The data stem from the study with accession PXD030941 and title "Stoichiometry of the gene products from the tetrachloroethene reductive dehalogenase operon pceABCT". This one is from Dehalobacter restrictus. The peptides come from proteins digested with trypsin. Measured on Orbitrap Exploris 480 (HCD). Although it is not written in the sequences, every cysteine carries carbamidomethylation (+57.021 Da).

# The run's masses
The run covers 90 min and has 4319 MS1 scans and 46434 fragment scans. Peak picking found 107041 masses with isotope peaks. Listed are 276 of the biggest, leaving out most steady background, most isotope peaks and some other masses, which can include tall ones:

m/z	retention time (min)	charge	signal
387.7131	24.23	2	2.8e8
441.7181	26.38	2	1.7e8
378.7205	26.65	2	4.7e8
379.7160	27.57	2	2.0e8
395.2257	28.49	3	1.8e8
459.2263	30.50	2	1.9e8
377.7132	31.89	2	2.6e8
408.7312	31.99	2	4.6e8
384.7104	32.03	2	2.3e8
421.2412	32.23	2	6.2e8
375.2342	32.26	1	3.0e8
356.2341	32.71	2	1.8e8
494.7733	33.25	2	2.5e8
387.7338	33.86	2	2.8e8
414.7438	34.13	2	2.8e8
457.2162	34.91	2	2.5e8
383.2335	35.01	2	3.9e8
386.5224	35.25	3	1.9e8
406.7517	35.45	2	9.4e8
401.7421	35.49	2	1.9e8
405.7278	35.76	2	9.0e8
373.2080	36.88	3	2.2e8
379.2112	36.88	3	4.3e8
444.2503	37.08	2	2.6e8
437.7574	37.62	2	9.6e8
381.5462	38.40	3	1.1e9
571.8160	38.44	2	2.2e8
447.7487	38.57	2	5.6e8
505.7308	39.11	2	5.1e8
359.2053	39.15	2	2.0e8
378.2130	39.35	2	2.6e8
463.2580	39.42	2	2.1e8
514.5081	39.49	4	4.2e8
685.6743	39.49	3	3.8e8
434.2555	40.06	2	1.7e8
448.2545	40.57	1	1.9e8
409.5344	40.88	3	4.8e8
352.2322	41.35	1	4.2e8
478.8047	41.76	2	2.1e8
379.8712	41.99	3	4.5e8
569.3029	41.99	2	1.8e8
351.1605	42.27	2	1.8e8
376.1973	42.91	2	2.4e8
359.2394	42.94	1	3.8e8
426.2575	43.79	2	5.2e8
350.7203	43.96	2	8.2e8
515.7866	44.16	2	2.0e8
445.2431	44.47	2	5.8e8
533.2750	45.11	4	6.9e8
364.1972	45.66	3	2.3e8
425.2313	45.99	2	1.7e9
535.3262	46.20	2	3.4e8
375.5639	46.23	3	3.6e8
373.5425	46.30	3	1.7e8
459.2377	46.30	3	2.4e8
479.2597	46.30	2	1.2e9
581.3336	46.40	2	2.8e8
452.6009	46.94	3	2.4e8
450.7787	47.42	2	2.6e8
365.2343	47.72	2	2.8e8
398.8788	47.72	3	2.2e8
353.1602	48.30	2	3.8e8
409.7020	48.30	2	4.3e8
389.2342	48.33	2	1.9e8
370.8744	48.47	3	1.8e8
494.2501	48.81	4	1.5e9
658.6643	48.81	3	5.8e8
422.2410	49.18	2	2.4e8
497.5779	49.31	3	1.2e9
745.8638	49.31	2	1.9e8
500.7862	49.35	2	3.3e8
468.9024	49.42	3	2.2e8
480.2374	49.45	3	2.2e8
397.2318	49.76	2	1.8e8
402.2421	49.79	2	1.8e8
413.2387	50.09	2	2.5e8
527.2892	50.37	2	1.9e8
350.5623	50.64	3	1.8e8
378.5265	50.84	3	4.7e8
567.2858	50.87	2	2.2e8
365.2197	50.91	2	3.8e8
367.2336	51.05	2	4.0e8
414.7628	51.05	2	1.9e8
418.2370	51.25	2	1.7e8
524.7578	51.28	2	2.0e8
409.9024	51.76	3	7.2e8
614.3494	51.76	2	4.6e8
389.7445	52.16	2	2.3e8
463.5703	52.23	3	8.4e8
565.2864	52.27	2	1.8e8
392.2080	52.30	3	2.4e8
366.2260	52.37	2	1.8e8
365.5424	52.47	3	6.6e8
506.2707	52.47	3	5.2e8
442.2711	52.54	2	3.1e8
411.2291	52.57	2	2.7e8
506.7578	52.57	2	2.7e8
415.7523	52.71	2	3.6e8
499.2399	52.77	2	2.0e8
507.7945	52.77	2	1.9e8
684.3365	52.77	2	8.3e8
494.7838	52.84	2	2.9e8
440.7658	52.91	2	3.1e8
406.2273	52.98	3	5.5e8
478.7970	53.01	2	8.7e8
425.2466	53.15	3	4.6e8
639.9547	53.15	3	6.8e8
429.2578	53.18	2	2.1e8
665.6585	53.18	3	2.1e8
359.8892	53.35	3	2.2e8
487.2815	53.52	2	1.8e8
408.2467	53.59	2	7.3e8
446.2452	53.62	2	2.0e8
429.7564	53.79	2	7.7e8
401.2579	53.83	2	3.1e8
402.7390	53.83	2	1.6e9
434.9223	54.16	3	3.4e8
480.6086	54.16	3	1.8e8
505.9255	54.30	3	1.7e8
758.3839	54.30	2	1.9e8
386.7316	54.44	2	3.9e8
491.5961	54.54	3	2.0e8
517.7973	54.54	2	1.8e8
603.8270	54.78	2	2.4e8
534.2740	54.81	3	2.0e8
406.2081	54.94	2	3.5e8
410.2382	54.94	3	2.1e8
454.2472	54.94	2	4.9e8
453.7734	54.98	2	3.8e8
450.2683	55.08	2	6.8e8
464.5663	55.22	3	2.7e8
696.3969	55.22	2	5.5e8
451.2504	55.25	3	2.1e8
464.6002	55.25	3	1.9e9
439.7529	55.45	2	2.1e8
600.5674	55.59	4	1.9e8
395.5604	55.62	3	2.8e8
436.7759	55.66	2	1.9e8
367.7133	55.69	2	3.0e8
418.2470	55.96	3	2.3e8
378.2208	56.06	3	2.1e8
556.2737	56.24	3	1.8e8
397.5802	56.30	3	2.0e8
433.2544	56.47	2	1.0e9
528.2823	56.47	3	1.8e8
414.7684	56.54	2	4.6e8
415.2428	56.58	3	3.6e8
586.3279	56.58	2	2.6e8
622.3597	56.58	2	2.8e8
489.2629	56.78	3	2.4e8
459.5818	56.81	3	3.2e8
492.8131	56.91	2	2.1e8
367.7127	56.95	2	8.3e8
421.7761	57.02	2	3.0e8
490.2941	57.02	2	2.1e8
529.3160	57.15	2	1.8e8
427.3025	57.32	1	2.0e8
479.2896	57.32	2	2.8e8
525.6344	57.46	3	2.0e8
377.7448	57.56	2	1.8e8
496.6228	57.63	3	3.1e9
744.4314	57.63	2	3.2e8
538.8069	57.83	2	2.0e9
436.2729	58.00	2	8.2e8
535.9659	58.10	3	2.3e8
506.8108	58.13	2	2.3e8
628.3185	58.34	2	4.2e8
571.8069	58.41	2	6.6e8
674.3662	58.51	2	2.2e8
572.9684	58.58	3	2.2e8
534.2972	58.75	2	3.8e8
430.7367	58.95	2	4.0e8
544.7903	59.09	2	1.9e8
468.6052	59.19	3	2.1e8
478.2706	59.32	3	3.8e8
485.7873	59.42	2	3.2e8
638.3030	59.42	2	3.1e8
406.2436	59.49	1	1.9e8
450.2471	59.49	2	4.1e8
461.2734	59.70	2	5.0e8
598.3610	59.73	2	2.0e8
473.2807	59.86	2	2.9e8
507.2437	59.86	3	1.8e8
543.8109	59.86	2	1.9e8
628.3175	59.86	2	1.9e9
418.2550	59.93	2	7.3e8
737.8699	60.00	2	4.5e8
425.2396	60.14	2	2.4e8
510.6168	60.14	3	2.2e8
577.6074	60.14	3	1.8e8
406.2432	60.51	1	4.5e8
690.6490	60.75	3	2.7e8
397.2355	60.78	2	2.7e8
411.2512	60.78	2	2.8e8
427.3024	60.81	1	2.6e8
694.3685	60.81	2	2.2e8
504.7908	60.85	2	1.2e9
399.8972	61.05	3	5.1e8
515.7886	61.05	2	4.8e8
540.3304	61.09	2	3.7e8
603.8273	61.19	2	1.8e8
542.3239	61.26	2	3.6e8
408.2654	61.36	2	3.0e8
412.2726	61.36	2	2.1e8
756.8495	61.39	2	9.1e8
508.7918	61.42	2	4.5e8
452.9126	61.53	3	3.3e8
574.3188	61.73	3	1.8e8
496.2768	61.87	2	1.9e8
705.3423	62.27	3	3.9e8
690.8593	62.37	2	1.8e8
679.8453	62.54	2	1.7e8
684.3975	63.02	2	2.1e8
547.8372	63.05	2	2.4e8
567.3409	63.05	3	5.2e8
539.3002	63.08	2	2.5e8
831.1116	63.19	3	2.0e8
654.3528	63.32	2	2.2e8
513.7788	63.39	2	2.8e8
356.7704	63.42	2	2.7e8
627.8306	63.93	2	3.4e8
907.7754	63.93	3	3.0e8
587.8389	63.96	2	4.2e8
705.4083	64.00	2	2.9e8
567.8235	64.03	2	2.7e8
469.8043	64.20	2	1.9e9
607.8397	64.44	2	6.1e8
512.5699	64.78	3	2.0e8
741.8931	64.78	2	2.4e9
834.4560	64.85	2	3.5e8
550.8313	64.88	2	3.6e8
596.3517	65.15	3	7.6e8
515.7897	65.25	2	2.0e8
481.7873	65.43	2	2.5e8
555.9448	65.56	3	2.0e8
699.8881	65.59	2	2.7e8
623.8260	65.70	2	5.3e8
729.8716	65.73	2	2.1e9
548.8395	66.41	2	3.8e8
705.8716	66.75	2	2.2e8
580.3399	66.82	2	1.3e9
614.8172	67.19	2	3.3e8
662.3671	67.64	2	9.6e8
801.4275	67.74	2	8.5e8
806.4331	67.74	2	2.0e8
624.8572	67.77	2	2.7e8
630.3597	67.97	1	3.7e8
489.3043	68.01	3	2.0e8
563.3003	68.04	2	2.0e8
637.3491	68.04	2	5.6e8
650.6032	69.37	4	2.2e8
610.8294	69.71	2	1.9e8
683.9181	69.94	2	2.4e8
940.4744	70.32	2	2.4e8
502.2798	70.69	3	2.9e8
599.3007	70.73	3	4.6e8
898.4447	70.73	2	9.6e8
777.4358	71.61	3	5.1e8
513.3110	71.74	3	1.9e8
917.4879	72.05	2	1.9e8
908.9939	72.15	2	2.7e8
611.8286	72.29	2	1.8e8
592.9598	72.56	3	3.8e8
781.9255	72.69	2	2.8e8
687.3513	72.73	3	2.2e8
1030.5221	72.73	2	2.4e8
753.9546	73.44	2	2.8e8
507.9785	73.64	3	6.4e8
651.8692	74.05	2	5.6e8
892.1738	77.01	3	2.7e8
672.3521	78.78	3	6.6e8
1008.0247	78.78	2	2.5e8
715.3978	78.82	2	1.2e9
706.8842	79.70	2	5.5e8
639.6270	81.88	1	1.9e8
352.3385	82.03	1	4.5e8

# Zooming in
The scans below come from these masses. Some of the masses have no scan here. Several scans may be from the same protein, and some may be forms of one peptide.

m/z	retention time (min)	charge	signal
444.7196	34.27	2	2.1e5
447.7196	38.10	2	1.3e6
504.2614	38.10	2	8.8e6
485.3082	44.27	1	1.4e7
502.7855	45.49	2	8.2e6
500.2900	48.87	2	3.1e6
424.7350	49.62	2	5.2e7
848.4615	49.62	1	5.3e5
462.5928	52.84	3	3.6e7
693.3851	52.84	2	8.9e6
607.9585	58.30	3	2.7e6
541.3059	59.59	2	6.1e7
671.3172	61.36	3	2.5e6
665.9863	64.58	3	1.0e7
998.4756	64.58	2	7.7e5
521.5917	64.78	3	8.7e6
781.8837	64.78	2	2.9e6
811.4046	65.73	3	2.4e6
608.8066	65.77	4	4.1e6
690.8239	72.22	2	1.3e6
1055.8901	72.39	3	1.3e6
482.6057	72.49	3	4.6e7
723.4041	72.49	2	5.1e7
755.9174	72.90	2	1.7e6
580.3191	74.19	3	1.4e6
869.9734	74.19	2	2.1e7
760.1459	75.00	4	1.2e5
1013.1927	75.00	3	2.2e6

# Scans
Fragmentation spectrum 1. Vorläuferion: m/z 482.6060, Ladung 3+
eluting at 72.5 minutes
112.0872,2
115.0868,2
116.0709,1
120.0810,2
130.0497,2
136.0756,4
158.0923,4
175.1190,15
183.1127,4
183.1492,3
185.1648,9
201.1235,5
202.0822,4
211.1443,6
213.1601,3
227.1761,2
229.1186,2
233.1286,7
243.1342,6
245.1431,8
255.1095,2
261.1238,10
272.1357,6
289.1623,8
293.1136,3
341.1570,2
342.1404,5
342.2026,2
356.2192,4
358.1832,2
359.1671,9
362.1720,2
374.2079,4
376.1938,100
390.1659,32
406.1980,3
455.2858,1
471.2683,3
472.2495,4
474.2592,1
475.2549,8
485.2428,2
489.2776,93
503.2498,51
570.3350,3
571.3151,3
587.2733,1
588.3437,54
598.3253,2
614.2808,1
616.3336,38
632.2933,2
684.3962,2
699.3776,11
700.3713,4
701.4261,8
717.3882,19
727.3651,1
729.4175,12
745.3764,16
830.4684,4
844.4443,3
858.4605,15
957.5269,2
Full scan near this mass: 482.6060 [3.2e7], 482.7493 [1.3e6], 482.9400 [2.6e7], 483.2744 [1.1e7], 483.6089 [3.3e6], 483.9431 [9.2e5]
Annotated peaks: 376.1938 (y3); 489.2776 (y4); 588.3437 (y5); 503.2498 (b4); 616.3336 (b5); 390.1659 (internal-PYE); 717.3882 (y6); 745.3764 (internal-PYELLE); 175.1190 (y1); 858.4605 (b7); 729.4175 (b6); 699.3776 (y6-18); 261.1238 (internal-PY); 359.1671 (y3-17); 185.1648 (internal-VI-28); 475.2549 (a4); 289.1623 (y2); 701.4261 (a6); 245.1431 (y4^2+); 233.1286 (internal-PY-28); 243.1342 (internal-EL); 272.1357 (y2-17); 211.1443 (b2); 201.1235 (internal-IS); 158.0923 (y1-17); 183.1127 (internal-IS-18); 472.2495 (y4-17); 136.0756 (imm. Y); 356.2192 (internal-ELL); 830.4684 (y7); 374.2079 (b3); 202.0822 (internal-SN); 471.2683 (y4-18); 406.1980 (internal-YEL); 571.3151 (y5-17); 293.1136 (internal-YE); 183.1492 (a2); 213.1601 (internal-VI); 570.3350 (y5-18); 598.3253 (b5-18); 358.1832 (y3-18); 229.1186 (internal-EV); 485.2428 (b4-18); 342.2026 (internal-LEV); 112.0872 (imm. R-17); 227.1761 (internal-LL); 957.5269 (b8); 455.2858 (internal-LLEV)
Top hit: LPYELLEVISNR (very strong)
Source protein: GMP synthase [glutamine-hydrolyzing] (guaA, A0A857DLK2)

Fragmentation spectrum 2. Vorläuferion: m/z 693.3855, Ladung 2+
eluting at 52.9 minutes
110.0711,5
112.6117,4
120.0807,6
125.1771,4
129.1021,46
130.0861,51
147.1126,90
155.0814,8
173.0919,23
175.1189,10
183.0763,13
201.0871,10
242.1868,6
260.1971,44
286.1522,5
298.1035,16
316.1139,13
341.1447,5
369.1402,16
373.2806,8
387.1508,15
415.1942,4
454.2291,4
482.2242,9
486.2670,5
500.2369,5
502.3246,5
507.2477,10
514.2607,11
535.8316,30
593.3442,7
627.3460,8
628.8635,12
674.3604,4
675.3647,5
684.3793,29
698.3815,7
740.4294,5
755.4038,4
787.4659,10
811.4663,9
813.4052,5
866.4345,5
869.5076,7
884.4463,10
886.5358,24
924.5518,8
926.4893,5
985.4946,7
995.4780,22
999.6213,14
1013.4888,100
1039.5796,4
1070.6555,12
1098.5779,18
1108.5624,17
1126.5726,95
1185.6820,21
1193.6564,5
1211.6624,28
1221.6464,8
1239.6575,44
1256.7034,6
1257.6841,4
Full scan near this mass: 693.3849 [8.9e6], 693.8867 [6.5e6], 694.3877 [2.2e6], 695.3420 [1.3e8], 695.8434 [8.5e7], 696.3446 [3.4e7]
Annotated peaks: 1013.4888 (b9); 1126.5726 (b10); 147.1126 (y1); 130.0861 (y1-17); 129.1021 (y1-18); 260.1971 (y2); 1239.6575 (b11); 535.8316 (y9^2+); 684.3793 (parent-18^2+); 1211.6624 (a11); 886.5358 (y7); 173.0919 (a2); 995.4780 (b9-18); 1185.6820 (y10); 1098.5779 (a10); 1108.5624 (b10-18); 369.1402 (b4-18); 298.1035 (b3-18); 387.1508 (b4); 999.6213 (y8); 183.0763 (b2-18); 316.1139 (b3); 628.8635 (y11^2+); 1070.6555 (y9); 514.2607 (internal-VREE); 201.0871 (b2); 787.4659 (y6); 507.2477 (b9^2+); 884.4463 (b8); 482.2242 (b5-18); 1221.6464 (b11-18); 373.2806 (y3); 593.3442 (y10^2+); 985.4946 (a9); 869.5076 (y7-17); 242.1868 (y2-18); 500.2369 (b5); 286.1522 (internal-RE); 502.3246 (y4); 866.4345 (b8-18); 415.1942 (internal-REE); 755.4038 (b7)
Top hit: EADAIVREEIIK (very strong)
Source protein: GMP synthase [glutamine-hydrolyzing] (guaA, A0A857DLK2)

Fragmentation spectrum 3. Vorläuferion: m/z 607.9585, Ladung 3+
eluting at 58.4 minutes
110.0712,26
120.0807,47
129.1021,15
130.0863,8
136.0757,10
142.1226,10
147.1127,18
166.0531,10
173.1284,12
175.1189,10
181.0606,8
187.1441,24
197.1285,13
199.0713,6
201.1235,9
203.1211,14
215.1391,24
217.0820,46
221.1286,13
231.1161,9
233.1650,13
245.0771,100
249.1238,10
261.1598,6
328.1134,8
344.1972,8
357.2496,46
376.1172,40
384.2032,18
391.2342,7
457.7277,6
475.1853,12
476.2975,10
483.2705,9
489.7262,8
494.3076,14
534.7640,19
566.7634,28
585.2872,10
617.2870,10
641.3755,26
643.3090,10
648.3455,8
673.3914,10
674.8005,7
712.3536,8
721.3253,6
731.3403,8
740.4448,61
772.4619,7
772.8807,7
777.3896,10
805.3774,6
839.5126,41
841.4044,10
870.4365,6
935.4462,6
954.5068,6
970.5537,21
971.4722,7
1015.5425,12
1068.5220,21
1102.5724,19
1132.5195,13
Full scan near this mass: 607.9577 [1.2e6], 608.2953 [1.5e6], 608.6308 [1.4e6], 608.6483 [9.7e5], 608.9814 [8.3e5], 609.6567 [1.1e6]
Annotated peaks: 120.0807 (imm. F); 110.0712 (imm. H); 841.4044 (y6); 175.1189 (y1); 136.0757 (imm. Y); 954.5068 (y7); 721.3253 (b7)
Top hit: HTPEGQAM[Oxidation]LENFLYR (strong)
Source protein: GMP synthase [glutamine-hydrolyzing] (guaA, A0A857DLK2)

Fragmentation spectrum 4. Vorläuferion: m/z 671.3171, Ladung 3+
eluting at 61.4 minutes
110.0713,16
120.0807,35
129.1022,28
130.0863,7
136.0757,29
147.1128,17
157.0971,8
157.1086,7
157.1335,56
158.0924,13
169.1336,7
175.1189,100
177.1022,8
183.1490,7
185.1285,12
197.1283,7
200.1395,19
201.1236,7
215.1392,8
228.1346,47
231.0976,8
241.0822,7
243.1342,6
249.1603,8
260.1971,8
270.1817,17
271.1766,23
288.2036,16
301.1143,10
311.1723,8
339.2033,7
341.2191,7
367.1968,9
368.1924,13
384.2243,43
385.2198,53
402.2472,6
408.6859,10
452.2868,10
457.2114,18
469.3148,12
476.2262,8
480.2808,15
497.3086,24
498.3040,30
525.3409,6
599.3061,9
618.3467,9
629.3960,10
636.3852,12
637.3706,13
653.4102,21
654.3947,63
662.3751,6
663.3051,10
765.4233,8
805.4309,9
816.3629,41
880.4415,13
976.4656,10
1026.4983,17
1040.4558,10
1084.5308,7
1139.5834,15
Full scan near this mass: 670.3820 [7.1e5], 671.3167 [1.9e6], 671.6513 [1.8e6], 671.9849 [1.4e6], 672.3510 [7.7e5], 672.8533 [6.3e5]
Annotated peaks: 175.1189 (y1); 157.1335 (a2); 120.0807 (imm. F); 136.0757 (imm. Y); 110.0713 (imm. H); 158.0924 (y1-17); 185.1285 (b2); 1040.4558 (y8); 663.3051 (y5); 976.4656 (y8-64); 301.1143 (internal-GDQ); 599.3061 (y5-64); 157.1086 (y1-18)
Top hit: AIGDQLTCIYVDHGFM[Oxidation]R (strong)
Source protein: GMP synthase [glutamine-hydrolyzing] (guaA, A0A857DLK2)

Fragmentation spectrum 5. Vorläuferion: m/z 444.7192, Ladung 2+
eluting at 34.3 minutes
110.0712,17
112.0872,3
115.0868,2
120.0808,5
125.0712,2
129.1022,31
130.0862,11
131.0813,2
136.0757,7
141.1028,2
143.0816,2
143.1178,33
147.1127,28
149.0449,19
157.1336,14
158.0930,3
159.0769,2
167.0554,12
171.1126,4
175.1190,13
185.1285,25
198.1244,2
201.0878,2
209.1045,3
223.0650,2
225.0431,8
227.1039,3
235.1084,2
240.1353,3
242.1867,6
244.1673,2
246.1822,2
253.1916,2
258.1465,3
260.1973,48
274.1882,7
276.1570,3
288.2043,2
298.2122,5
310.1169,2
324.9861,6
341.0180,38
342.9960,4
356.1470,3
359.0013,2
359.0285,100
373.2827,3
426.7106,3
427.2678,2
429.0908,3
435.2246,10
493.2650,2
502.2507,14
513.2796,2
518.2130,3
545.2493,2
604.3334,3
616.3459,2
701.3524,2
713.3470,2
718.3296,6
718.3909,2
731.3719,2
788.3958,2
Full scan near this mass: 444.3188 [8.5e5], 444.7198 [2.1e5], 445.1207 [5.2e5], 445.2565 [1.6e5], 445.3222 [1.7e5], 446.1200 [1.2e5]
Annotated peaks: 143.1178 (a2); 129.1022 (y1-18); 147.1127 (y1); 502.2507 (y4); 130.0862 (y1-17); 718.3296 (y6); 171.1126 (b2); 276.1570 (y2); 258.1465 (b3); 240.1353 (b3-18)
Top hit: GISEPEEK (weak)
Source protein: GMP synthase [glutamine-hydrolyzing] (guaA, A0A857DLK2), if the peptide is right

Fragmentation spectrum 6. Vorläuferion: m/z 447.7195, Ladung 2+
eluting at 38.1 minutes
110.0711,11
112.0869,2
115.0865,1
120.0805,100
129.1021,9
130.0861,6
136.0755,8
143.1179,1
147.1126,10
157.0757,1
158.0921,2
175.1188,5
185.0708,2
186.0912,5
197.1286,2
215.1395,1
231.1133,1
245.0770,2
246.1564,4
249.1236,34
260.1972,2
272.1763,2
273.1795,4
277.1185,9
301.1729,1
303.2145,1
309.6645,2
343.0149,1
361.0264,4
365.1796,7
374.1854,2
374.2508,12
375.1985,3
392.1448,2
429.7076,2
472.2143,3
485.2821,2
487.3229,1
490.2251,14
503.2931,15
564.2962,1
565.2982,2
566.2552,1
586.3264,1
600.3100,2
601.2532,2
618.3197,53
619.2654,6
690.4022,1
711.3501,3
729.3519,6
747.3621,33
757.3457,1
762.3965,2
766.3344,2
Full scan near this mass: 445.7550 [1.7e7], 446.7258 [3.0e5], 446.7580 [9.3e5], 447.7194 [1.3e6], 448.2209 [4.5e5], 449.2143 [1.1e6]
Annotated peaks: 120.0805 (imm. F); 618.3197 (y5); 249.1236 (a2); 747.3621 (y6); 503.2931 (y4); 374.2508 (y3); 147.1126 (y1); 277.1185 (b2); 129.1021 (y1-18); 365.1796 (y6-18^2+); 729.3519 (y6-18); 130.0861 (y1-17); 472.2143 (internal-DEAR); 600.3100 (y5-18); 392.1448 (b3); 374.1854 (y6^2+); 245.0770 (internal-ED); 112.0869 (imm. R-17); 485.2821 (y4-18); 309.6645 (y5^2+); 303.2145 (y2)
Top hit: FEDEARK (very strong)
Source protein: GMP synthase [glutamine-hydrolyzing] (guaA, A0A857DLK2)

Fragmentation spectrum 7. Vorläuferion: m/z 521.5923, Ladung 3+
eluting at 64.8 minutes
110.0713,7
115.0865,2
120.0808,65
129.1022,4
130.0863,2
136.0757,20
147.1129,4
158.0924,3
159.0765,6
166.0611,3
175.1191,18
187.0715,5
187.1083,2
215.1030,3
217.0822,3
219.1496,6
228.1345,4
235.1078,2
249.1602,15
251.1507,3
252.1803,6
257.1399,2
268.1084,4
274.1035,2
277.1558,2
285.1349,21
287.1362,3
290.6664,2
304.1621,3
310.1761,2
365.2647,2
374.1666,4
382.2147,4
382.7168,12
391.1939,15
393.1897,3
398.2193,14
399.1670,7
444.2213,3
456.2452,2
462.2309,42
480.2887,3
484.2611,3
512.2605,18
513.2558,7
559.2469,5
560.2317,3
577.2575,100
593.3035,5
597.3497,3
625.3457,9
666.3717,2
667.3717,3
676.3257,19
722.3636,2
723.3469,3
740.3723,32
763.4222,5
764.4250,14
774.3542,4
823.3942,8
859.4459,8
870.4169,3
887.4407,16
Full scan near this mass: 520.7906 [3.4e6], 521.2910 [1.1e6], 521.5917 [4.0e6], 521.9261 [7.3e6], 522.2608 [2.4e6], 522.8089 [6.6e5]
Annotated peaks: 577.2575 (y5); 120.0808 (imm. F); 462.2309 (y4); 740.3723 (b6); 285.1349 (b2); 676.3257 (y6); 175.1191 (y1); 512.2605 (b4); 887.4407 (b7); 391.1939 (y3); 398.2193 (b3); 625.3457 (b5); 823.3942 (y7); 859.4459 (a7); 110.0713 (imm. H); 159.0765 (internal-AS); 187.0715 (internal-DA); 559.2469 (y5-18); 374.1666 (y3-17); 228.1345 (internal-LN); 870.4169 (b7-17); 723.3469 (b6-17); 215.1030 (internal-VD); 217.0822 (internal-SE); 158.0924 (y1-17); 304.1621 (y2); 560.2317 (y5-17); 251.1507 (internal-HL); 597.3497 (a5); 287.1362 (y2-17); 444.2213 (b7^2+); 257.1399 (a2); 274.1035 (internal-DAS); 722.3636 (b6-18); 187.1083 (internal-VD-28); 456.2452 (internal-LNLD)
Top hit: FHLNLDFVDASER (very strong)
Source protein: GMP synthase [glutamine-hydrolyzing] (guaA, A0A857DLK2)

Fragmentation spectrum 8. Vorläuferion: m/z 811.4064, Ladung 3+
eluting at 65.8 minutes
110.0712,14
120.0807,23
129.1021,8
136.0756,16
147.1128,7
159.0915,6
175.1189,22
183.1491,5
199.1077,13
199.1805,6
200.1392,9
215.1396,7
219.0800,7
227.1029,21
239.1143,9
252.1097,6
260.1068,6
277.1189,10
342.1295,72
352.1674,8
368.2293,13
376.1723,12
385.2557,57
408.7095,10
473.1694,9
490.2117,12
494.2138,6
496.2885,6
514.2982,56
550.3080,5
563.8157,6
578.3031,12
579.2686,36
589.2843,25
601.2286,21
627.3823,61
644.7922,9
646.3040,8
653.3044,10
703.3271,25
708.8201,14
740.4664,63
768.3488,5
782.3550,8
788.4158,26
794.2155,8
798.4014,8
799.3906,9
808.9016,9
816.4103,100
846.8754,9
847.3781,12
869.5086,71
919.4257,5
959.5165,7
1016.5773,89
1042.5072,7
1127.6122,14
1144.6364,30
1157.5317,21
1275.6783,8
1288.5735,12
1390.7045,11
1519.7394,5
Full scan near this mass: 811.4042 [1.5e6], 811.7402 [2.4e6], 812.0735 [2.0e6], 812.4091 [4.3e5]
Annotated peaks: 816.4103 (b8); 1016.5773 (y8); 342.1295 (internal-PED); 869.5086 (y7); 740.4664 (y6); 627.3823 (y5); 385.2557 (y3); 514.2982 (y4); 579.2686 (b11^2+); 1144.6364 (y9); 788.4158 (a8); 703.3271 (b7); 589.2843 (b5); 120.0807 (imm. F); 175.1189 (y1); 1157.5317 (b11); 601.2286 (internal-PEDMQ); 227.1029 (internal-PE); 708.8201 (b13^2+); 110.0712 (imm. H); 1127.6122 (y9-17); 368.2293 (y3-17); 199.1077 (internal-PE-28); 376.1723 (b3); 490.2117 (b4); 847.3781 (b15^2+ isotope); 1288.5735 (b12); 1390.7045 (y11); 408.7095 (b8^2+); 277.1189 (internal-FE); 846.8754 (b15^2+); 644.7922 (b12^2+); 239.1143 (b2); 808.9016 (y13^2+); 799.3906 (b8-17); 473.1694 (internal-PEDM); 1275.6783 (y10); 782.3550 (b14^2+); 352.1674 (b7^2+); 646.3040 (b6); 798.4014 (b8-18); 1042.5072 (b10); 252.1097 (internal-HN); 563.8157 (y9-18^2+); 496.2885 (y4-18); 260.1068 (internal-MQ); 1519.7394 (y12)
Top hit: THHNVGGLPEDMQFELIEPLR (very strong)
Source protein: GMP synthase [glutamine-hydrolyzing] (guaA, A0A857DLK2)

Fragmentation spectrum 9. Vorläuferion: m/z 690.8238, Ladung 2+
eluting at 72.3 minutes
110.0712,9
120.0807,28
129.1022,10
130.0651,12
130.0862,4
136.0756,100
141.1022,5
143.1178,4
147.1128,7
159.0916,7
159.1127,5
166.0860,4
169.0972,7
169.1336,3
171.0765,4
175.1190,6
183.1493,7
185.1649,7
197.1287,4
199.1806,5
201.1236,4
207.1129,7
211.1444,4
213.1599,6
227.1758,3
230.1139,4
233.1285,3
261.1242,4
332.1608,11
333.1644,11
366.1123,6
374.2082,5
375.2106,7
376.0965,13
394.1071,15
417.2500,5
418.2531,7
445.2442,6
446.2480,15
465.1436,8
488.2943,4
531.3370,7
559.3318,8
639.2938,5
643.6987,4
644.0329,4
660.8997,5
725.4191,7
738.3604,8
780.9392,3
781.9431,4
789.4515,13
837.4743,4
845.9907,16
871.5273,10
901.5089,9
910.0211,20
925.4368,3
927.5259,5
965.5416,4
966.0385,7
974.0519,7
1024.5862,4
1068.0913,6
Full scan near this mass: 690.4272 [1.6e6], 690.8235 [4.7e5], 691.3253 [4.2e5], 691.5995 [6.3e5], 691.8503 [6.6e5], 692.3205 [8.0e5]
Annotated peaks: 136.0756 (imm. Y); 120.0807 (imm. F); 110.0712 (imm. H); 738.3604 (b7); 159.0916 (imm. W); 639.2938 (b6); 166.0860 (y1)
Top hit: AGLHMEVWQYF (very weak)
Source protein: GMP synthase [glutamine-hydrolyzing] (guaA, A0A857DLK2), if the peptide is right

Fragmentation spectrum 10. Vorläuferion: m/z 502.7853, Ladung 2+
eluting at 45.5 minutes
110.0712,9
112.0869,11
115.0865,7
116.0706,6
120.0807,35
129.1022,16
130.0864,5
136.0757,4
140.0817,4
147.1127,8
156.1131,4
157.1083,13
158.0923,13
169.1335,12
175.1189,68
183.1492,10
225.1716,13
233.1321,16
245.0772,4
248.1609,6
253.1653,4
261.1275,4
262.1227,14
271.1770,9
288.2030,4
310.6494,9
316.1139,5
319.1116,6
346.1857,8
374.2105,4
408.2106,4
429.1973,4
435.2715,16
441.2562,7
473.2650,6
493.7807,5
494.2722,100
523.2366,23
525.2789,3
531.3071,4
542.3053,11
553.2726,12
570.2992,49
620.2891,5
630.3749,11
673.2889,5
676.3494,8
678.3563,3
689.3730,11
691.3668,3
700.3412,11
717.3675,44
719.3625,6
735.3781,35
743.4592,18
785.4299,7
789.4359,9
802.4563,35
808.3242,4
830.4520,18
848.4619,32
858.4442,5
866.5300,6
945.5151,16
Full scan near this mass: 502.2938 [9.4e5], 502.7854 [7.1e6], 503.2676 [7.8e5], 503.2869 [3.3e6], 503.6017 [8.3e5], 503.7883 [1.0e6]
Annotated peaks: 494.2722 (parent-17^2+); 175.1189 (y1); 570.2992 (b5); 717.3675 (b6); 120.0807 (imm. F); 735.3781 (y6); 802.4563 (a7); 848.4619 (y7); 830.4520 (b7); 435.2715 (y3); 157.1083 (y1-18); 158.0923 (y1-17); 553.2726 (b5-17); 112.0869 (imm. R-17); 700.3412 (b6-17); 689.3730 (a6); 542.3053 (a5); 271.1770 (y2-17); 441.2562 (b4); 493.7807 (parent-18^2+); 253.1653 (b2-17); 288.2030 (y2); 678.3563 (y5)
Top hit: RIGNEFIR (very strong)
Source protein: GMP synthase [glutamine-hydrolyzing] (guaA, A0A857DLK2)
Likely co-fragmented peptide: NRHDPVIDEALTK, 3+, precursor 503.27. Ions: 147.1127 (y1); 248.1609 (y2); 408.2106 (b3); 523.2366 (b4); 620.2891 (b5); 676.3494 (y6); 719.3625 (b6); 789.4359 (y7)

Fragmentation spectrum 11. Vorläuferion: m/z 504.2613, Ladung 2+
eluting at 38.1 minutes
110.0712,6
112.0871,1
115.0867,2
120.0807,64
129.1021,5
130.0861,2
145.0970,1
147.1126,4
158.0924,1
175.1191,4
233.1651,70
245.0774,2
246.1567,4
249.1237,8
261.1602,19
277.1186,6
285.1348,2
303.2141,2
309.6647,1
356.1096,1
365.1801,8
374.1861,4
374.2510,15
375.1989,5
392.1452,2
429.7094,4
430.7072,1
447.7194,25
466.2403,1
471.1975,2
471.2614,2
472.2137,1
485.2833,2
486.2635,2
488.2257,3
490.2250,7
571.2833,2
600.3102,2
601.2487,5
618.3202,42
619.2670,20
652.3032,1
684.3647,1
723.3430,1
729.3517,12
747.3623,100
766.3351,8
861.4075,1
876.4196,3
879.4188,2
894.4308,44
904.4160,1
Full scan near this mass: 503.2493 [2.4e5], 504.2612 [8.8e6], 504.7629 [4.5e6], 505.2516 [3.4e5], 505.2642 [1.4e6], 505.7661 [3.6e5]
Relative to scan 6, the neutral mass is about 113.08 Da heavier. The two peak together, so the shorter may have broken off the longer in the ion source. The peaks in common include scan 6's y1, y2, y3, y5, y5^2+, y6 and y6^2+.
Annotated peaks: 747.3623 (y6); 233.1651 (a2); 120.0807 (imm. F); 894.4308 (y7); 618.3202 (y5); 447.7194 (y7^2+); 261.1602 (b2); 374.2510 (y3); 729.3517 (y6-18); 249.1237 (internal-FE-28); 365.1801 (y6-18^2+); 277.1186 (internal-FE); 129.1021 (y1-18); 374.1861 (y6^2+); 147.1126 (y1); 876.4196 (y7-18); 130.0861 (y1-17); 392.1452 (internal-FED); 485.2833 (y4-18); 245.0774 (internal-ED); 486.2635 (y4-17); 303.2141 (y2); 600.3102 (y5-18); 472.2137 (internal-DEAR); 309.6647 (y5^2+); 861.4075 (b7); 112.0871 (imm. R-17)
Top hit: LFEDEARK (very strong)
Source protein: GMP synthase [glutamine-hydrolyzing] (guaA, A0A857DLK2)

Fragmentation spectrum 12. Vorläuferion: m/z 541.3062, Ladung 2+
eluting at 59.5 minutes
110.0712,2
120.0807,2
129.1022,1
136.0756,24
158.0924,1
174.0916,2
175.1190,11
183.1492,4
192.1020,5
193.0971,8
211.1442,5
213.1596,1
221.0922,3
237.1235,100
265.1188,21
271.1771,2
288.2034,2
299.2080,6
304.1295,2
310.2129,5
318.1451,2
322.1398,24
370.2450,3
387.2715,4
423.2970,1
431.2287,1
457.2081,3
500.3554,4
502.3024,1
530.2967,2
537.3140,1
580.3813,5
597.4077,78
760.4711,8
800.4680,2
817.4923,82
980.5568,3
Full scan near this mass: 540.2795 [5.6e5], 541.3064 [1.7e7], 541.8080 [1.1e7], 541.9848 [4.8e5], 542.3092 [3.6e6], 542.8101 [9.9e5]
Annotated peaks: 237.1235 (a2); 817.4923 (y7); 597.4077 (y5); 322.1398 (b3); 136.0756 (imm. Y); 265.1188 (b2); 175.1190 (y1); 760.4711 (y6); 193.0971 (internal-YG-28); 299.2080 (y5^2+); 310.2129 (internal-PIV); 211.1442 (internal-PI); 580.3813 (y5-17); 183.1492 (internal-PI-28); 387.2715 (y3); 500.3554 (y4); 980.5568 (y8); 370.2450 (y3-17); 221.0922 (internal-YG); 288.2034 (y2); 304.1295 (b3-18); 318.1451 (internal-GYP); 800.4680 (y7-17); 271.1771 (y2-17); 213.1596 (internal-IV); 423.2970 (internal-PIVL); 431.2287 (internal-GYPI); 158.0924 (y1-17)
Top hit: TYGYPIVLR (very strong)
Source protein: GMP synthase [glutamine-hydrolyzing] (guaA, A0A857DLK2)

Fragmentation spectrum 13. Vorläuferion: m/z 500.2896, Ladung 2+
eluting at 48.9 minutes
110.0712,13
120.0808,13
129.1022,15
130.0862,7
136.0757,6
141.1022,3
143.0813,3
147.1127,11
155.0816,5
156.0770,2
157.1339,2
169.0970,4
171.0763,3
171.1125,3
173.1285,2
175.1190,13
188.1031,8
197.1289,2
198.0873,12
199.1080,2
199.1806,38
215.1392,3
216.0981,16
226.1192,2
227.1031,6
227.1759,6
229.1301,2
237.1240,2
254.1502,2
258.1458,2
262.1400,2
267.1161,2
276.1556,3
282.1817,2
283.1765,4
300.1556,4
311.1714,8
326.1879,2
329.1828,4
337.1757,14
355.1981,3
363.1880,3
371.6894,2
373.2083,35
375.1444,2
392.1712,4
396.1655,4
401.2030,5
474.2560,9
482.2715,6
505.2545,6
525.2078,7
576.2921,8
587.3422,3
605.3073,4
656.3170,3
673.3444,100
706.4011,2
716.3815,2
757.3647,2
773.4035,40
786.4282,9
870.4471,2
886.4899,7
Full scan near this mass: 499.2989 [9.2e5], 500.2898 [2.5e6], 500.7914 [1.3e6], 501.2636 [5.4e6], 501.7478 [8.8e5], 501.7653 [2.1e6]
Annotated peaks: 773.4035 (y7); 199.1806 (a2); 373.2083 (y3); 129.1022 (y1-18); 147.1127 (y1); 474.2560 (y4); 130.0862 (y1-17); 886.4899 (y8); 227.1759 (b2); 401.2030 (internal-GEIT); 300.1556 (internal-IGE); 355.1981 (y3-18); 587.3422 (y5); 276.1556 (y2); 258.1458 (y2-18); 716.3815 (y6)
Top hit: IIGEITPEK (very strong)
Source protein: GMP synthase [glutamine-hydrolyzing] (guaA, A0A857DLK2)
Likely co-fragmented peptide: NTLPAICGR, 2+, precursor 501.26. Ions: 175.1190 (y1); 216.0981 (b2); 329.1828 (b3); 392.1712 (y3); 505.2545 (y4); 576.2921 (y5); 673.3444 (y6); 786.4282 (y7)

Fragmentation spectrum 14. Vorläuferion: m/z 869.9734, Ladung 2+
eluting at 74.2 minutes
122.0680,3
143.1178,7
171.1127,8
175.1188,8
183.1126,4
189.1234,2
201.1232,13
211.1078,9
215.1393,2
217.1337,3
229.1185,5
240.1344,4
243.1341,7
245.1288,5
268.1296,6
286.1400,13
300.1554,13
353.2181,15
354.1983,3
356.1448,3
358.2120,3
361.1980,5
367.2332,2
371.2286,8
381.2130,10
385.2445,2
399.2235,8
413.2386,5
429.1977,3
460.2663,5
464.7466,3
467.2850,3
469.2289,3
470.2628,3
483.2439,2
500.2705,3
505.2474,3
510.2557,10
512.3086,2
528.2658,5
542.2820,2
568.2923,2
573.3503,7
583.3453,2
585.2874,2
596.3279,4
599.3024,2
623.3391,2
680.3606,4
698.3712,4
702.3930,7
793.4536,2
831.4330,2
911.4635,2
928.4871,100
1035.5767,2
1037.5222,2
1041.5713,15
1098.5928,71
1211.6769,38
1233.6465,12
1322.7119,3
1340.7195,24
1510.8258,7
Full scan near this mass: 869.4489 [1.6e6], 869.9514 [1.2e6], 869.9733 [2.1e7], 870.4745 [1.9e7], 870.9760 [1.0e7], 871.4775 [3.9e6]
Annotated peaks: 928.4871 (y7); 1098.5928 (y9); 1211.6769 (y10); 1340.7195 (y11); 1041.5713 (y8); 286.1400 (b3); 201.1232 (a2); 300.1554 (internal-GLE); 510.2557 (b5-18); 381.2130 (b4-18); 211.1078 (b2-18); 171.1127 (internal-GL); 399.2235 (b4); 175.1188 (y1); 371.2286 (a4); 143.1178 (internal-GL-28); 243.1341 (internal-LE); 573.3503 (y4); 1510.8258 (y13); 702.3930 (y5); 268.1296 (b3-18); 460.2663 (y3); 413.2386 (internal-GLEL); 528.2658 (b5); 229.1185 (b2); 361.1980 (y2); 698.3712 (b7); 680.3606 (b7-18); 469.2289 (internal-LPEE); 356.1448 (internal-PEE); 464.7466 (y7^2+); 1322.7119 (y11-18); 500.2705 (a5); 623.3391 (b6-18); 911.4635 (y7-17); 831.4330 (y6); 215.1393 (internal-LE-28)
Top hit: EVGLELGLPEEIVWR (very strong)
Source protein: GMP synthase [glutamine-hydrolyzing] (guaA, A0A857DLK2)

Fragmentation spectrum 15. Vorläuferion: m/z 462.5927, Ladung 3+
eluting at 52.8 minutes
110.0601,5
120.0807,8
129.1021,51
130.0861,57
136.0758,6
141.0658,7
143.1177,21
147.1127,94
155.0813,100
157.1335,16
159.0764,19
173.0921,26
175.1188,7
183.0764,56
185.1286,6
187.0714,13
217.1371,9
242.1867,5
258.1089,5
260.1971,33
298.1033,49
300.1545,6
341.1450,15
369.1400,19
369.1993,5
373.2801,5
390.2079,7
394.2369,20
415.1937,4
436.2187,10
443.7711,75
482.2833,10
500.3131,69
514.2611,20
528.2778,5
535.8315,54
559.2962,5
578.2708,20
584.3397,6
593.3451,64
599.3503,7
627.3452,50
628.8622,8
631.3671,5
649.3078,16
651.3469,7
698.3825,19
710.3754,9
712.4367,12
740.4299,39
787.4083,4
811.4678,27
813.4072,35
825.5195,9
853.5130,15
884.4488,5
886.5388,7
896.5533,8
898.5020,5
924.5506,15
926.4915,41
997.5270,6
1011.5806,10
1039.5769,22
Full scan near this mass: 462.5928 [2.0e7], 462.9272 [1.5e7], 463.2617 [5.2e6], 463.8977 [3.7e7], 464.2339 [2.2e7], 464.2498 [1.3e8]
The same neutral mass as scan 2, in a different charge state and at about the same time. The peaks in common include scan 2's b8, y1, y2, y3, y7, y9^2+, y10^2+ and y11^2+.
Annotated peaks: 147.1127 (y1); 443.7711 (y7^2+); 500.3131 (y8^2+); 593.3451 (y10^2+); 130.0861 (y1-17); 183.0764 (b2-18); 535.8315 (y9^2+); 129.1021 (y1-18); 298.1033 (b3-18); 260.1971 (y2); 173.0921 (a2); 514.2611 (internal-VREE); 394.2369 (y6^2+); 369.1400 (b4-18); 159.0764 (internal-AD-28); 157.1335 (internal-AI-28); 187.0714 (internal-AD); 628.8622 (y11^2+); 886.5388 (y7); 300.1545 (internal-DAI); 185.1286 (internal-AI); 584.3397 (y10-18^2+); 258.1089 (internal-ADA); 369.1993 (b7-18^2+); 884.4488 (b8); 528.2778 (internal-REEI); 373.2801 (y3); 631.3671 (y5); 242.1867 (y2-18); 415.1937 (internal-REE)
Top hit: EADAIVREEIIK (very strong)
Source protein: GMP synthase [glutamine-hydrolyzing] (guaA, A0A857DLK2)

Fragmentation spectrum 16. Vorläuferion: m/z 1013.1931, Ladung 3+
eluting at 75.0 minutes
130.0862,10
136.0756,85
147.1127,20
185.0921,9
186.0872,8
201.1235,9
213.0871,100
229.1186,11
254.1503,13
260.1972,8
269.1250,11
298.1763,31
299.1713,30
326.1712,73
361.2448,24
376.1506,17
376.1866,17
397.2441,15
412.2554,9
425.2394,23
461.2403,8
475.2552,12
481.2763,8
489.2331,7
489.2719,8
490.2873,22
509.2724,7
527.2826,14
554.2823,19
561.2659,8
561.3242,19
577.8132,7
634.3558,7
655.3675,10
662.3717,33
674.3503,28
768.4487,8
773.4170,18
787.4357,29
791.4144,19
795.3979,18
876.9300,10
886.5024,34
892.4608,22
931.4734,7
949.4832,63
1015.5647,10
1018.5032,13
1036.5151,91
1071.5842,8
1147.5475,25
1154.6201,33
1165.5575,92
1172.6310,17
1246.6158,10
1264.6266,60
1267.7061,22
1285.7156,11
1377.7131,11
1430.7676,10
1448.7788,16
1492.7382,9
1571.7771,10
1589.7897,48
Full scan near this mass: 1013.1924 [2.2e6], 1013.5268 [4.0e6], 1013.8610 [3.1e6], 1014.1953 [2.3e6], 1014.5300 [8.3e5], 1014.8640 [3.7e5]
Annotated peaks: 213.0871 (internal-PD); 1165.5575 (y11); 1036.5151 (y10); 136.0756 (imm. Y); 326.1712 (internal-PDI); 949.4832 (y9); 1264.6266 (y12); 1589.7897 (y15); 886.5024 (b8); 1154.6201 (b11-18); 662.3717 (y6); 299.1713 (b3); 787.4357 (b7); 674.3503 (b6); 1147.5475 (y11-18); 361.2448 (y3); 425.2394 (internal-PDIV); 1267.7061 (b12-18); 892.4608 (y8); 490.2873 (y4); 147.1127 (y1); 791.4144 (y7); 561.3242 (y5); 554.2823 (internal-PDIVE); 795.3979 (y15^2+); 376.1866 (internal-IDF); 376.1506 (internal-YPD); 1172.6310 (b11); 1448.7788 (b13); 527.2826 (b5); 1018.5032 (y10-18); 475.2552 (internal-DFLV); 229.1186 (internal-ID); 1285.7156 (b12); 1377.7131 (y13); 1571.7771 (y15-18); 1246.6158 (y12-18); 130.0862 (y1-17); 876.9300 (y16^2+); 1430.7676 (b13-18); 185.0921 (internal-PD-28); 201.1235 (internal-ID-28); 412.2554 (b4); 1492.7382 (y14); 489.2719 (internal-IDFL); 1071.5842 (b10); 260.1972 (y2); 186.0872 (internal-GQ); 509.2724 (b5-18); 931.4734 (y9-18); 489.2331 (internal-LYPD)
Top hit: LGQIDFLVQGTLYPDIVESGTETAETIK (very strong)
Source protein: GMP synthase [glutamine-hydrolyzing] (guaA, A0A857DLK2)

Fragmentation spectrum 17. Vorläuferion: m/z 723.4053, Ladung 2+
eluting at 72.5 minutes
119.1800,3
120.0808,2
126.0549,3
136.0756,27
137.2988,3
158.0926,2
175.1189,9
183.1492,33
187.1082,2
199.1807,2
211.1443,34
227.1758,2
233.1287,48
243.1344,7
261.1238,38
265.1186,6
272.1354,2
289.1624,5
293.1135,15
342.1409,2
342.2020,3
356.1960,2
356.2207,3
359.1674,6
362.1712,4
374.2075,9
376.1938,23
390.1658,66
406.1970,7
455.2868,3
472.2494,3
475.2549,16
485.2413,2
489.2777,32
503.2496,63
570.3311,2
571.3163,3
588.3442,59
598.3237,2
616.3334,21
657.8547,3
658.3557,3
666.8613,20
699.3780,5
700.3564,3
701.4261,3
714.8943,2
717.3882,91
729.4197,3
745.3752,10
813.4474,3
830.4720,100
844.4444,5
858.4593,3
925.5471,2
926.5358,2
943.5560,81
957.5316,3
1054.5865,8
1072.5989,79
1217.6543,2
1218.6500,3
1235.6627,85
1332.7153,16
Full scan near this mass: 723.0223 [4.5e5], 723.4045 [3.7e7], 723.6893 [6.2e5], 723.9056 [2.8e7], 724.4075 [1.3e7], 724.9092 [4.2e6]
The same neutral mass as scan 1, at another charge and at about the same time. Recurring here: scan 1's b8, y1, y2, y3, y4, y5, y6 and y7.
Annotated peaks: 830.4720 (y7); 717.3882 (y6); 1235.6627 (y10); 943.5560 (y8); 1072.5989 (y9); 390.1658 (internal-PYE); 503.2496 (b4); 588.3442 (y5); 233.1287 (internal-PY-28); 261.1238 (internal-PY); 211.1443 (b2); 183.1492 (a2); 489.2777 (y4); 136.0756 (imm. Y); 376.1938 (y3); 616.3334 (b5); 666.8613 (y11^2+); 1332.7153 (y11); 475.2549 (a4); 293.1135 (internal-YE); 745.3752 (internal-PYELLE); 175.1189 (y1); 374.2075 (b3); 1054.5865 (y9-18); 243.1344 (internal-EL); 406.1970 (internal-YEL); 265.1186 (internal-YE-28); 359.1674 (y3-17); 699.3780 (y6-18); 289.1624 (y2); 356.2207 (internal-ELL); 858.4593 (b7); 957.5316 (b8); 658.3557 (y11-18^2+ isotope); 657.8547 (y11-18^2+); 342.2020 (internal-LEV); 701.4261 (a6); 455.2868 (internal-LLEV); 700.3564 (y6-17); 813.4474 (y7-17); 729.4197 (b6); 571.3163 (y5-17); 1218.6500 (y10-18 isotope); 472.2494 (y4-17); 926.5358 (y8-17); 485.2413 (b4-18); 714.8943 (parent-17^2+); 598.3237 (b5-18); 1217.6543 (y10-18); 272.1354 (y2-17); 227.1758 (internal-LL); 356.1960 (b3-18); 570.3311 (y5-18); 158.0926 (y1-17); 925.5471 (y8-18); 199.1807 (internal-LL-28)
Top hit: LPYELLEVISNR (very strong)
Source protein: GMP synthase [glutamine-hydrolyzing] (guaA, A0A857DLK2)

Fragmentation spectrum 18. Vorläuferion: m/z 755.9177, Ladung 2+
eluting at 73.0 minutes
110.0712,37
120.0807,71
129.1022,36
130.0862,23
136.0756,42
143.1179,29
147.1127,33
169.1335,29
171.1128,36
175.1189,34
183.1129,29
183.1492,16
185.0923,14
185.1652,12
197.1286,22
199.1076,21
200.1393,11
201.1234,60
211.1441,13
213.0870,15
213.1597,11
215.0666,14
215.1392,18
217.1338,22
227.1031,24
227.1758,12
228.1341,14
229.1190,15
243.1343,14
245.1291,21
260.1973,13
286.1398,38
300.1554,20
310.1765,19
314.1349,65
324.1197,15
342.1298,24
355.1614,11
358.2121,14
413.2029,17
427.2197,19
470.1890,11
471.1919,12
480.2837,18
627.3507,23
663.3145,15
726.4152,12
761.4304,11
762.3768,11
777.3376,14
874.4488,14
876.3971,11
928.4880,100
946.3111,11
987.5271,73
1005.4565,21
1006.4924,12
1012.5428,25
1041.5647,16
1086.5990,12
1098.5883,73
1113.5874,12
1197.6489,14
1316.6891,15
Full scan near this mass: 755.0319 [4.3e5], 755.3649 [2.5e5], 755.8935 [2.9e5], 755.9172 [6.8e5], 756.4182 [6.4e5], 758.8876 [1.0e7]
Compared with scan 14, the neutral mass is about 228.11 Da lighter. Shared peaks include scan 14's y1, y7, y8 and y9. Shifted by that mass: that scan's b4 to 171.1128 (b2 here), b5 to 300.1554 (b3 here).
Annotated peaks: 928.4880 (y7); 1098.5883 (y9); 171.1128 (b2); 175.1189 (y1); 143.1179 (a2); 300.1554 (b3); 1041.5647 (y8)
Top hit: GLELGLPEEIVWR (very strong)
Source protein: GMP synthase [glutamine-hydrolyzing] (guaA, A0A857DLK2)

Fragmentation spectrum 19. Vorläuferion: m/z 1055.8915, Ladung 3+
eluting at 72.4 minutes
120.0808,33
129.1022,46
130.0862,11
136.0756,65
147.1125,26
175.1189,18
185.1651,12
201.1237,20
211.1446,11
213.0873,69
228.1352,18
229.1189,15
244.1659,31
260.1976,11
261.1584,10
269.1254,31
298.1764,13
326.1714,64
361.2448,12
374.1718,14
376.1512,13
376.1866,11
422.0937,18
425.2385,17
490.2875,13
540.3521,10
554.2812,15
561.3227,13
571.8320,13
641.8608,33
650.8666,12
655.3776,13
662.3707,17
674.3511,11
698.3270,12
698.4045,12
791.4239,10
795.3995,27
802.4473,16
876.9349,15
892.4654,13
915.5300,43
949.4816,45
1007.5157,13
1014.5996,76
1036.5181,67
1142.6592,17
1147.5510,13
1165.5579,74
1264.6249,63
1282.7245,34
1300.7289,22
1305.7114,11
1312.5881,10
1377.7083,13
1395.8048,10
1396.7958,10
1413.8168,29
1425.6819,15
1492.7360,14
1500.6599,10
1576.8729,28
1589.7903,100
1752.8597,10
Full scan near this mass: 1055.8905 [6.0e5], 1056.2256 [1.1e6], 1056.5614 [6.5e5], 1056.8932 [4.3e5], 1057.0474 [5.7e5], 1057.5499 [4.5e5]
Compared with scan 16, this peptide measures about 128.10 Da heavier. Shared peaks include that scan's y10, y11, y12, y13, y14, y15, y15^2+ and y16^2+. Moved by the same mass: scan 16's b4 to 540.3521 (b5 here), b5 to 655.3776 (b6 here), b6 to 802.4473 (b7 here), b7 to 915.5300 (b8 here), b8 to 1014.5996 (b9 here).
Annotated peaks: 1589.7903 (y15); 1014.5996 (b9); 1165.5579 (y11); 213.0873 (internal-PD); 1036.5181 (y10); 136.0756 (imm. Y); 326.1714 (internal-PDI); 1264.6249 (y12); 129.1022 (y1-18); 949.4816 (y9); 915.5300 (b8); 1282.7245 (b12-18); 120.0808 (imm. F); 641.8608 (b12-18^2+); 1413.8168 (b13); 1576.8729 (b14); 795.3995 (y15^2+); 147.1125 (y1); 1300.7289 (b12); 201.1237 (internal-ID-28); 228.1352 (internal-VQ); 1142.6592 (b10); 425.2385 (internal-PDIV); 662.3707 (y6); 802.4473 (b7); 876.9349 (y16^2+); 554.2812 (internal-PDIVE); 229.1189 (internal-ID); 1492.7360 (y14); 892.4654 (y8); 561.3227 (y5); 1147.5510 (y11-18); 655.3776 (b6); 1377.7083 (y13); 490.2875 (y4); 571.8320 (b10^2+); 376.1512 (internal-YPD); 698.4045 (b13-18^2+); 650.8666 (b12^2+); 361.2448 (y3); 376.1866 (internal-IDF); 260.1976 (y2); 130.0862 (y1-17); 540.3521 (b5); 1396.7958 (b13-17); 791.4239 (y7); 261.1584 (internal-FL); 1395.8048 (b13-18); 1752.8597 (y16)
Top hit: KLGQIDFLVQGTLYPDIVESGTETAETIK (very strong)
Source protein: GMP synthase [glutamine-hydrolyzing] (guaA, A0A857DLK2)

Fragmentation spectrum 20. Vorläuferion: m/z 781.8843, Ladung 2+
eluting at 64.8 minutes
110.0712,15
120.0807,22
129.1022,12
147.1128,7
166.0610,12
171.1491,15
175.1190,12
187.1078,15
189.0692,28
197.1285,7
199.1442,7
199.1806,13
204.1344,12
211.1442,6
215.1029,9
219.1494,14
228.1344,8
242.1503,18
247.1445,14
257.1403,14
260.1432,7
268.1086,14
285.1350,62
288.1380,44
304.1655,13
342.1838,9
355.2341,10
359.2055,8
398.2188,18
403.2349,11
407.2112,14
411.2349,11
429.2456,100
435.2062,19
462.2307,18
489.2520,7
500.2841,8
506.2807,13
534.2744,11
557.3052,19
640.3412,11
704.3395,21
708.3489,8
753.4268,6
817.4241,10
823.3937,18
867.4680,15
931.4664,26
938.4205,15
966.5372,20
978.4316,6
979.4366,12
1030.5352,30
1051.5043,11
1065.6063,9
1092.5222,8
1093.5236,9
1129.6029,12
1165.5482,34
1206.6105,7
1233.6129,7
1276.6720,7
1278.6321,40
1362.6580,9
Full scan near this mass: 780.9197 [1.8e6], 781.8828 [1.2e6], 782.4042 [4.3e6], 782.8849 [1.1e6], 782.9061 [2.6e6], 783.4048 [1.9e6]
The same neutral mass as scan 7, at another charge and at about the same time. The peaks in common include scan 7's b2, b3, y1, y4 and y7.
Annotated peaks: 285.1350 (b2); 1278.6321 (y11); 1165.5482 (y10); 120.0807 (imm. F); 398.2188 (b3); 462.2307 (y4); 823.3937 (y7); 110.0712 (imm. H); 938.4205 (y8); 257.1403 (a2); 175.1190 (y1); 1051.5043 (y9); 708.3489 (y12^2+)
Top hit: FHLNLDFVDASER (very strong)
Source protein: GMP synthase [glutamine-hydrolyzing] (guaA, A0A857DLK2)
Likely co-fragmented peptide: MGVFVVNIM[Oxidation]GAPGAGK, 2+, precursor 782.40. Ions: 147.1128 (y1); 189.0692 (b2); 204.1344 (y2); 288.1380 (b3); 429.2456 (y5); 435.2062 (b4); 500.2841 (y6); 534.2744 (b5); 557.3052 (y7); 704.3395 (y8); 817.4241 (y9); 931.4664 (y10); 1030.5352 (y11); 1129.6029 (y12); 1276.6720 (y13)

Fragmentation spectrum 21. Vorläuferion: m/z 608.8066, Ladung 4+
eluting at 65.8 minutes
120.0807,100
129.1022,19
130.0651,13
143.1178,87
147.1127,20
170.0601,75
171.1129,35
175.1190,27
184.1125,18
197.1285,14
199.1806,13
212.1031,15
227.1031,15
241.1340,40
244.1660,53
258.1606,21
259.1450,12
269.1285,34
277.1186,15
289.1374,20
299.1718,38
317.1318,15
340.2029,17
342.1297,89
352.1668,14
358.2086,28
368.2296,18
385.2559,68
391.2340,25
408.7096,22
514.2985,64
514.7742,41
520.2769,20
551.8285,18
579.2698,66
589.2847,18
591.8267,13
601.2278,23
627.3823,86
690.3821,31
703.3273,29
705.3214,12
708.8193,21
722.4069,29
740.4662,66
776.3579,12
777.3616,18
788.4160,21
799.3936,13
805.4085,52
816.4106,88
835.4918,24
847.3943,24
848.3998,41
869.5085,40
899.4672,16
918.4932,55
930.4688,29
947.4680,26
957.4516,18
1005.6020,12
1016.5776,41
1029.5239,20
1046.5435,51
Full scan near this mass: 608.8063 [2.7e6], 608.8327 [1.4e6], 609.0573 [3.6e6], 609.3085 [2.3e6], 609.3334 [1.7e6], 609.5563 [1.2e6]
Same neutral mass as scan 8, at another charge and at about the same time. The peaks in common include that scan's b13^2+, y1, y3, y4, y5, y6, y7 and y8.
Annotated peaks: 120.0807 (imm. F); 342.1297 (internal-PED); 816.4106 (b8); 627.3823 (y5); 385.2559 (y3); 579.2698 (b11^2+); 740.4662 (y6); 514.2985 (y4); 1016.5776 (y8); 869.5085 (y7); 703.3273 (b7); 175.1190 (y1); 601.2278 (internal-PEDMQ); 408.7096 (b8^2+); 788.4160 (a8); 708.8193 (b13^2+); 589.2847 (b5); 368.2296 (y3-17); 352.1668 (b7^2+)
Top hit: THHNVGGLPEDMQFELIEPLR (very strong)
Source protein: GMP synthase [glutamine-hydrolyzing] (guaA, A0A857DLK2)

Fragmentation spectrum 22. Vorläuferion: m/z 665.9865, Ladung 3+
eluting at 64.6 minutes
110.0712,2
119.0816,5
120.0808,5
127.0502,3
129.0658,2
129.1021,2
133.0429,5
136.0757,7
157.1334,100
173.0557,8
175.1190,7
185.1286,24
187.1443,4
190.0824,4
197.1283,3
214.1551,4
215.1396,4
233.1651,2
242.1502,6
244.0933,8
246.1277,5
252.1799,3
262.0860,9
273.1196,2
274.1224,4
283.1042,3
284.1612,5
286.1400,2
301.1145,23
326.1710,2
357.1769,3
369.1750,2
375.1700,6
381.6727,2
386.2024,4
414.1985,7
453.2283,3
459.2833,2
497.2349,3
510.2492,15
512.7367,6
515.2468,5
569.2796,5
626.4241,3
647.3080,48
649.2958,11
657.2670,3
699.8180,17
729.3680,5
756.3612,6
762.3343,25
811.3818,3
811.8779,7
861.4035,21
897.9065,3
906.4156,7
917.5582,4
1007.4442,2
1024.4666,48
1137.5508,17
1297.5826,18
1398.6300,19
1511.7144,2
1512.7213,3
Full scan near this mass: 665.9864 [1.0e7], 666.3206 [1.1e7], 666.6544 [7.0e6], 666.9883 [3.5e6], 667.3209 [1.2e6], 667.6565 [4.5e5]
Compared with scan 4, this peptide measures about 15.99 Da lighter. The peaks in common include scan 4's b2 and y1. Shifted by that mass: scan 4's y5 to 647.3080, y8 to 1024.4666.
Annotated peaks: 157.1334 (a2); 647.3080 (y5); 1024.4666 (y8); 762.3343 (y6); 185.1286 (b2); 301.1145 (internal-GDQ); 861.4035 (y7); 1398.6300 (y11); 1297.5826 (y10); 699.8180 (y11^2+); 1137.5508 (y9); 510.2492 (y4); 649.2958 (y10^2+); 262.0860 (internal-TC); 173.0557 (internal-GD); 244.0933 (internal-DQ); 136.0757 (imm. Y); 906.4156 (y15^2+); 414.1985 (internal-IGDQ); 811.8779 (y13-17^2+); 175.1190 (y1); 375.1700 (internal-LTC); 512.7367 (y8^2+); 756.3612 (y12^2+); 242.1502 (b3); 246.1277 (internal-CI-28); 569.2796 (y9^2+); 133.0429 (imm. C(cam)); 120.0808 (imm. F); 274.1224 (internal-CI); 215.1396 (internal-LT); 214.1551 (a3); 187.1443 (internal-LT-28); 357.1769 (b4); 197.1283 (internal-LT-18); 453.2283 (y3); 811.3818 (y13-18^2+); 897.9065 (y15-17^2+); 1512.7213 (y12 isotope); 1007.4442 (y8-17); 110.0712 (imm. H); 286.1400 (internal-IGD); 381.6727 (y6^2+); 1511.7144 (y12)
Top hit: AIGDQLTCIYVDHGFMR (very strong)
Source protein: GMP synthase [glutamine-hydrolyzing] (guaA, A0A857DLK2)

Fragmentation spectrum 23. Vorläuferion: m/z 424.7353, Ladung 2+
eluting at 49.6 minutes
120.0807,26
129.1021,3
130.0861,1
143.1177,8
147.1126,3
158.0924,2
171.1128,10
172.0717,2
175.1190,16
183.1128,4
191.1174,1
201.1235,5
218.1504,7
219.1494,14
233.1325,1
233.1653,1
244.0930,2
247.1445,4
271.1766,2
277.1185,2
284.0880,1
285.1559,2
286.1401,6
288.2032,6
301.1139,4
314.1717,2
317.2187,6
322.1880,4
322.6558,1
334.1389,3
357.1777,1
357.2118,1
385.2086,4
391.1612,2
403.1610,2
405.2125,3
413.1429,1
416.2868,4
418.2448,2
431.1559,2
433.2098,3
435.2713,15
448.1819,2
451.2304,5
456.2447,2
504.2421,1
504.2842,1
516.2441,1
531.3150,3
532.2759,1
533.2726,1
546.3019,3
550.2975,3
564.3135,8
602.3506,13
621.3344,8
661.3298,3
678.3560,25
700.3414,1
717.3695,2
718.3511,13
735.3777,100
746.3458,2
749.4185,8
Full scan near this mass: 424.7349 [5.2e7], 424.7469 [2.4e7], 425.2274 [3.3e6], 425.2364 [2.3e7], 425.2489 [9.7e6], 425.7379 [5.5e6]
Compared with scan 10, the neutral mass is about 156.10 Da lighter. The peaks in common include that scan's y1, y2, y3, y5 and y6. Shifted by that mass: that scan's b4 to 285.1559 (b3 here).
Annotated peaks: 735.3777 (y6); 120.0807 (imm. F); 678.3560 (y5); 175.1190 (y1); 435.2713 (y3); 718.3511 (y6-17); 171.1128 (b2); 564.3135 (y4); 143.1177 (a2); 288.2032 (y2); 301.1139 (internal-GNE); 661.3298 (y5-17); 546.3019 (y4-18); 418.2448 (y3-17); 271.1766 (y2-17); 448.1819 (internal-GNEF); 244.0930 (internal-NE); 717.3695 (y6-18); 158.0924 (y1-17); 172.0717 (internal-GN); 285.1559 (b3); 277.1185 (internal-EF); 391.1612 (internal-NEF); 504.2421 (internal-NEFI)
Top hit: IGNEFIR (very strong)
Source protein: GMP synthase [glutamine-hydrolyzing] (guaA, A0A857DLK2)
Likely co-fragmented peptide: VFADVVAK, 2+, precursor 424.75. Ions: 147.1126 (y1); 218.1504 (y2); 247.1445 (b2); 317.2187 (y3); 416.2868 (y4); 433.2098 (b4); 531.3150 (y5); 532.2759 (b5); 602.3506 (y6); 749.4185 (y7)

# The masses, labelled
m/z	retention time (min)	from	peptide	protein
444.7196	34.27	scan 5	GISEPEEK (uncertain)	guaA, if the peptide is right
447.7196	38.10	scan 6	FEDEARK	guaA
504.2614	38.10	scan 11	LFEDEARK	guaA
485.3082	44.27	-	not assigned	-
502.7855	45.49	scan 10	RIGNEFIR	guaA
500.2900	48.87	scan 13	IIGEITPEK	guaA
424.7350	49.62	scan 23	IGNEFIR	guaA
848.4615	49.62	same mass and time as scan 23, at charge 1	IGNEFIR	guaA
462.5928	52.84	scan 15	EADAIVREEIIK	guaA
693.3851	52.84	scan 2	EADAIVREEIIK	guaA
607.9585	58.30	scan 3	HTPEGQAM[Oxidation]LENFLYR	guaA
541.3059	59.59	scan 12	TYGYPIVLR	guaA
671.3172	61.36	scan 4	AIGDQLTCIYVDHGFM[Oxidation]R	guaA
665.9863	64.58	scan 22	AIGDQLTCIYVDHGFMR	guaA
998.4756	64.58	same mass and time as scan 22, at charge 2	AIGDQLTCIYVDHGFMR	guaA
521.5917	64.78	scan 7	FHLNLDFVDASER	guaA
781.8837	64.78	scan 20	FHLNLDFVDASER	guaA
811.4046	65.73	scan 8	THHNVGGLPEDMQFELIEPLR	guaA
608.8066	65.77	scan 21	THHNVGGLPEDMQFELIEPLR	guaA
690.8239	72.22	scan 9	AGLHMEVWQYF (only a guess)	guaA, if the peptide is right
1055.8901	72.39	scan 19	KLGQIDFLVQGTLYPDIVESGTETAETIK	guaA
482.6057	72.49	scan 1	LPYELLEVISNR	guaA
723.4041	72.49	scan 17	LPYELLEVISNR	guaA
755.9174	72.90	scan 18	GLELGLPEEIVWR	guaA
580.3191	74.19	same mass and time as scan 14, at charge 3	EVGLELGLPEEIVWR	guaA
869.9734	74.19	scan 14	EVGLELGLPEEIVWR	guaA
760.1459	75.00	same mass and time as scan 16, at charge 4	LGQIDFLVQGTLYPDIVESGTETAETIK	guaA
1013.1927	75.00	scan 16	LGQIDFLVQGTLYPDIVESGTETAETIK	guaA

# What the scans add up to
- Scans 1, 2, 3, 4, 6, 7, 8, 10, 11, 12, 13, 14, 15, 16, 17, 18, 19, 20, 21, 22 and 23: 16 peptides of GMP synthase [glutamine-hydrolyzing] (guaA, A0A857DLK2). These scans cover residues 174-188, 238-254, 269-281, 298-362, 371-385, 397-405, 411-422, 450-458 and 473-484 of its 510 residues. Scans 5 and 9 may belong here too.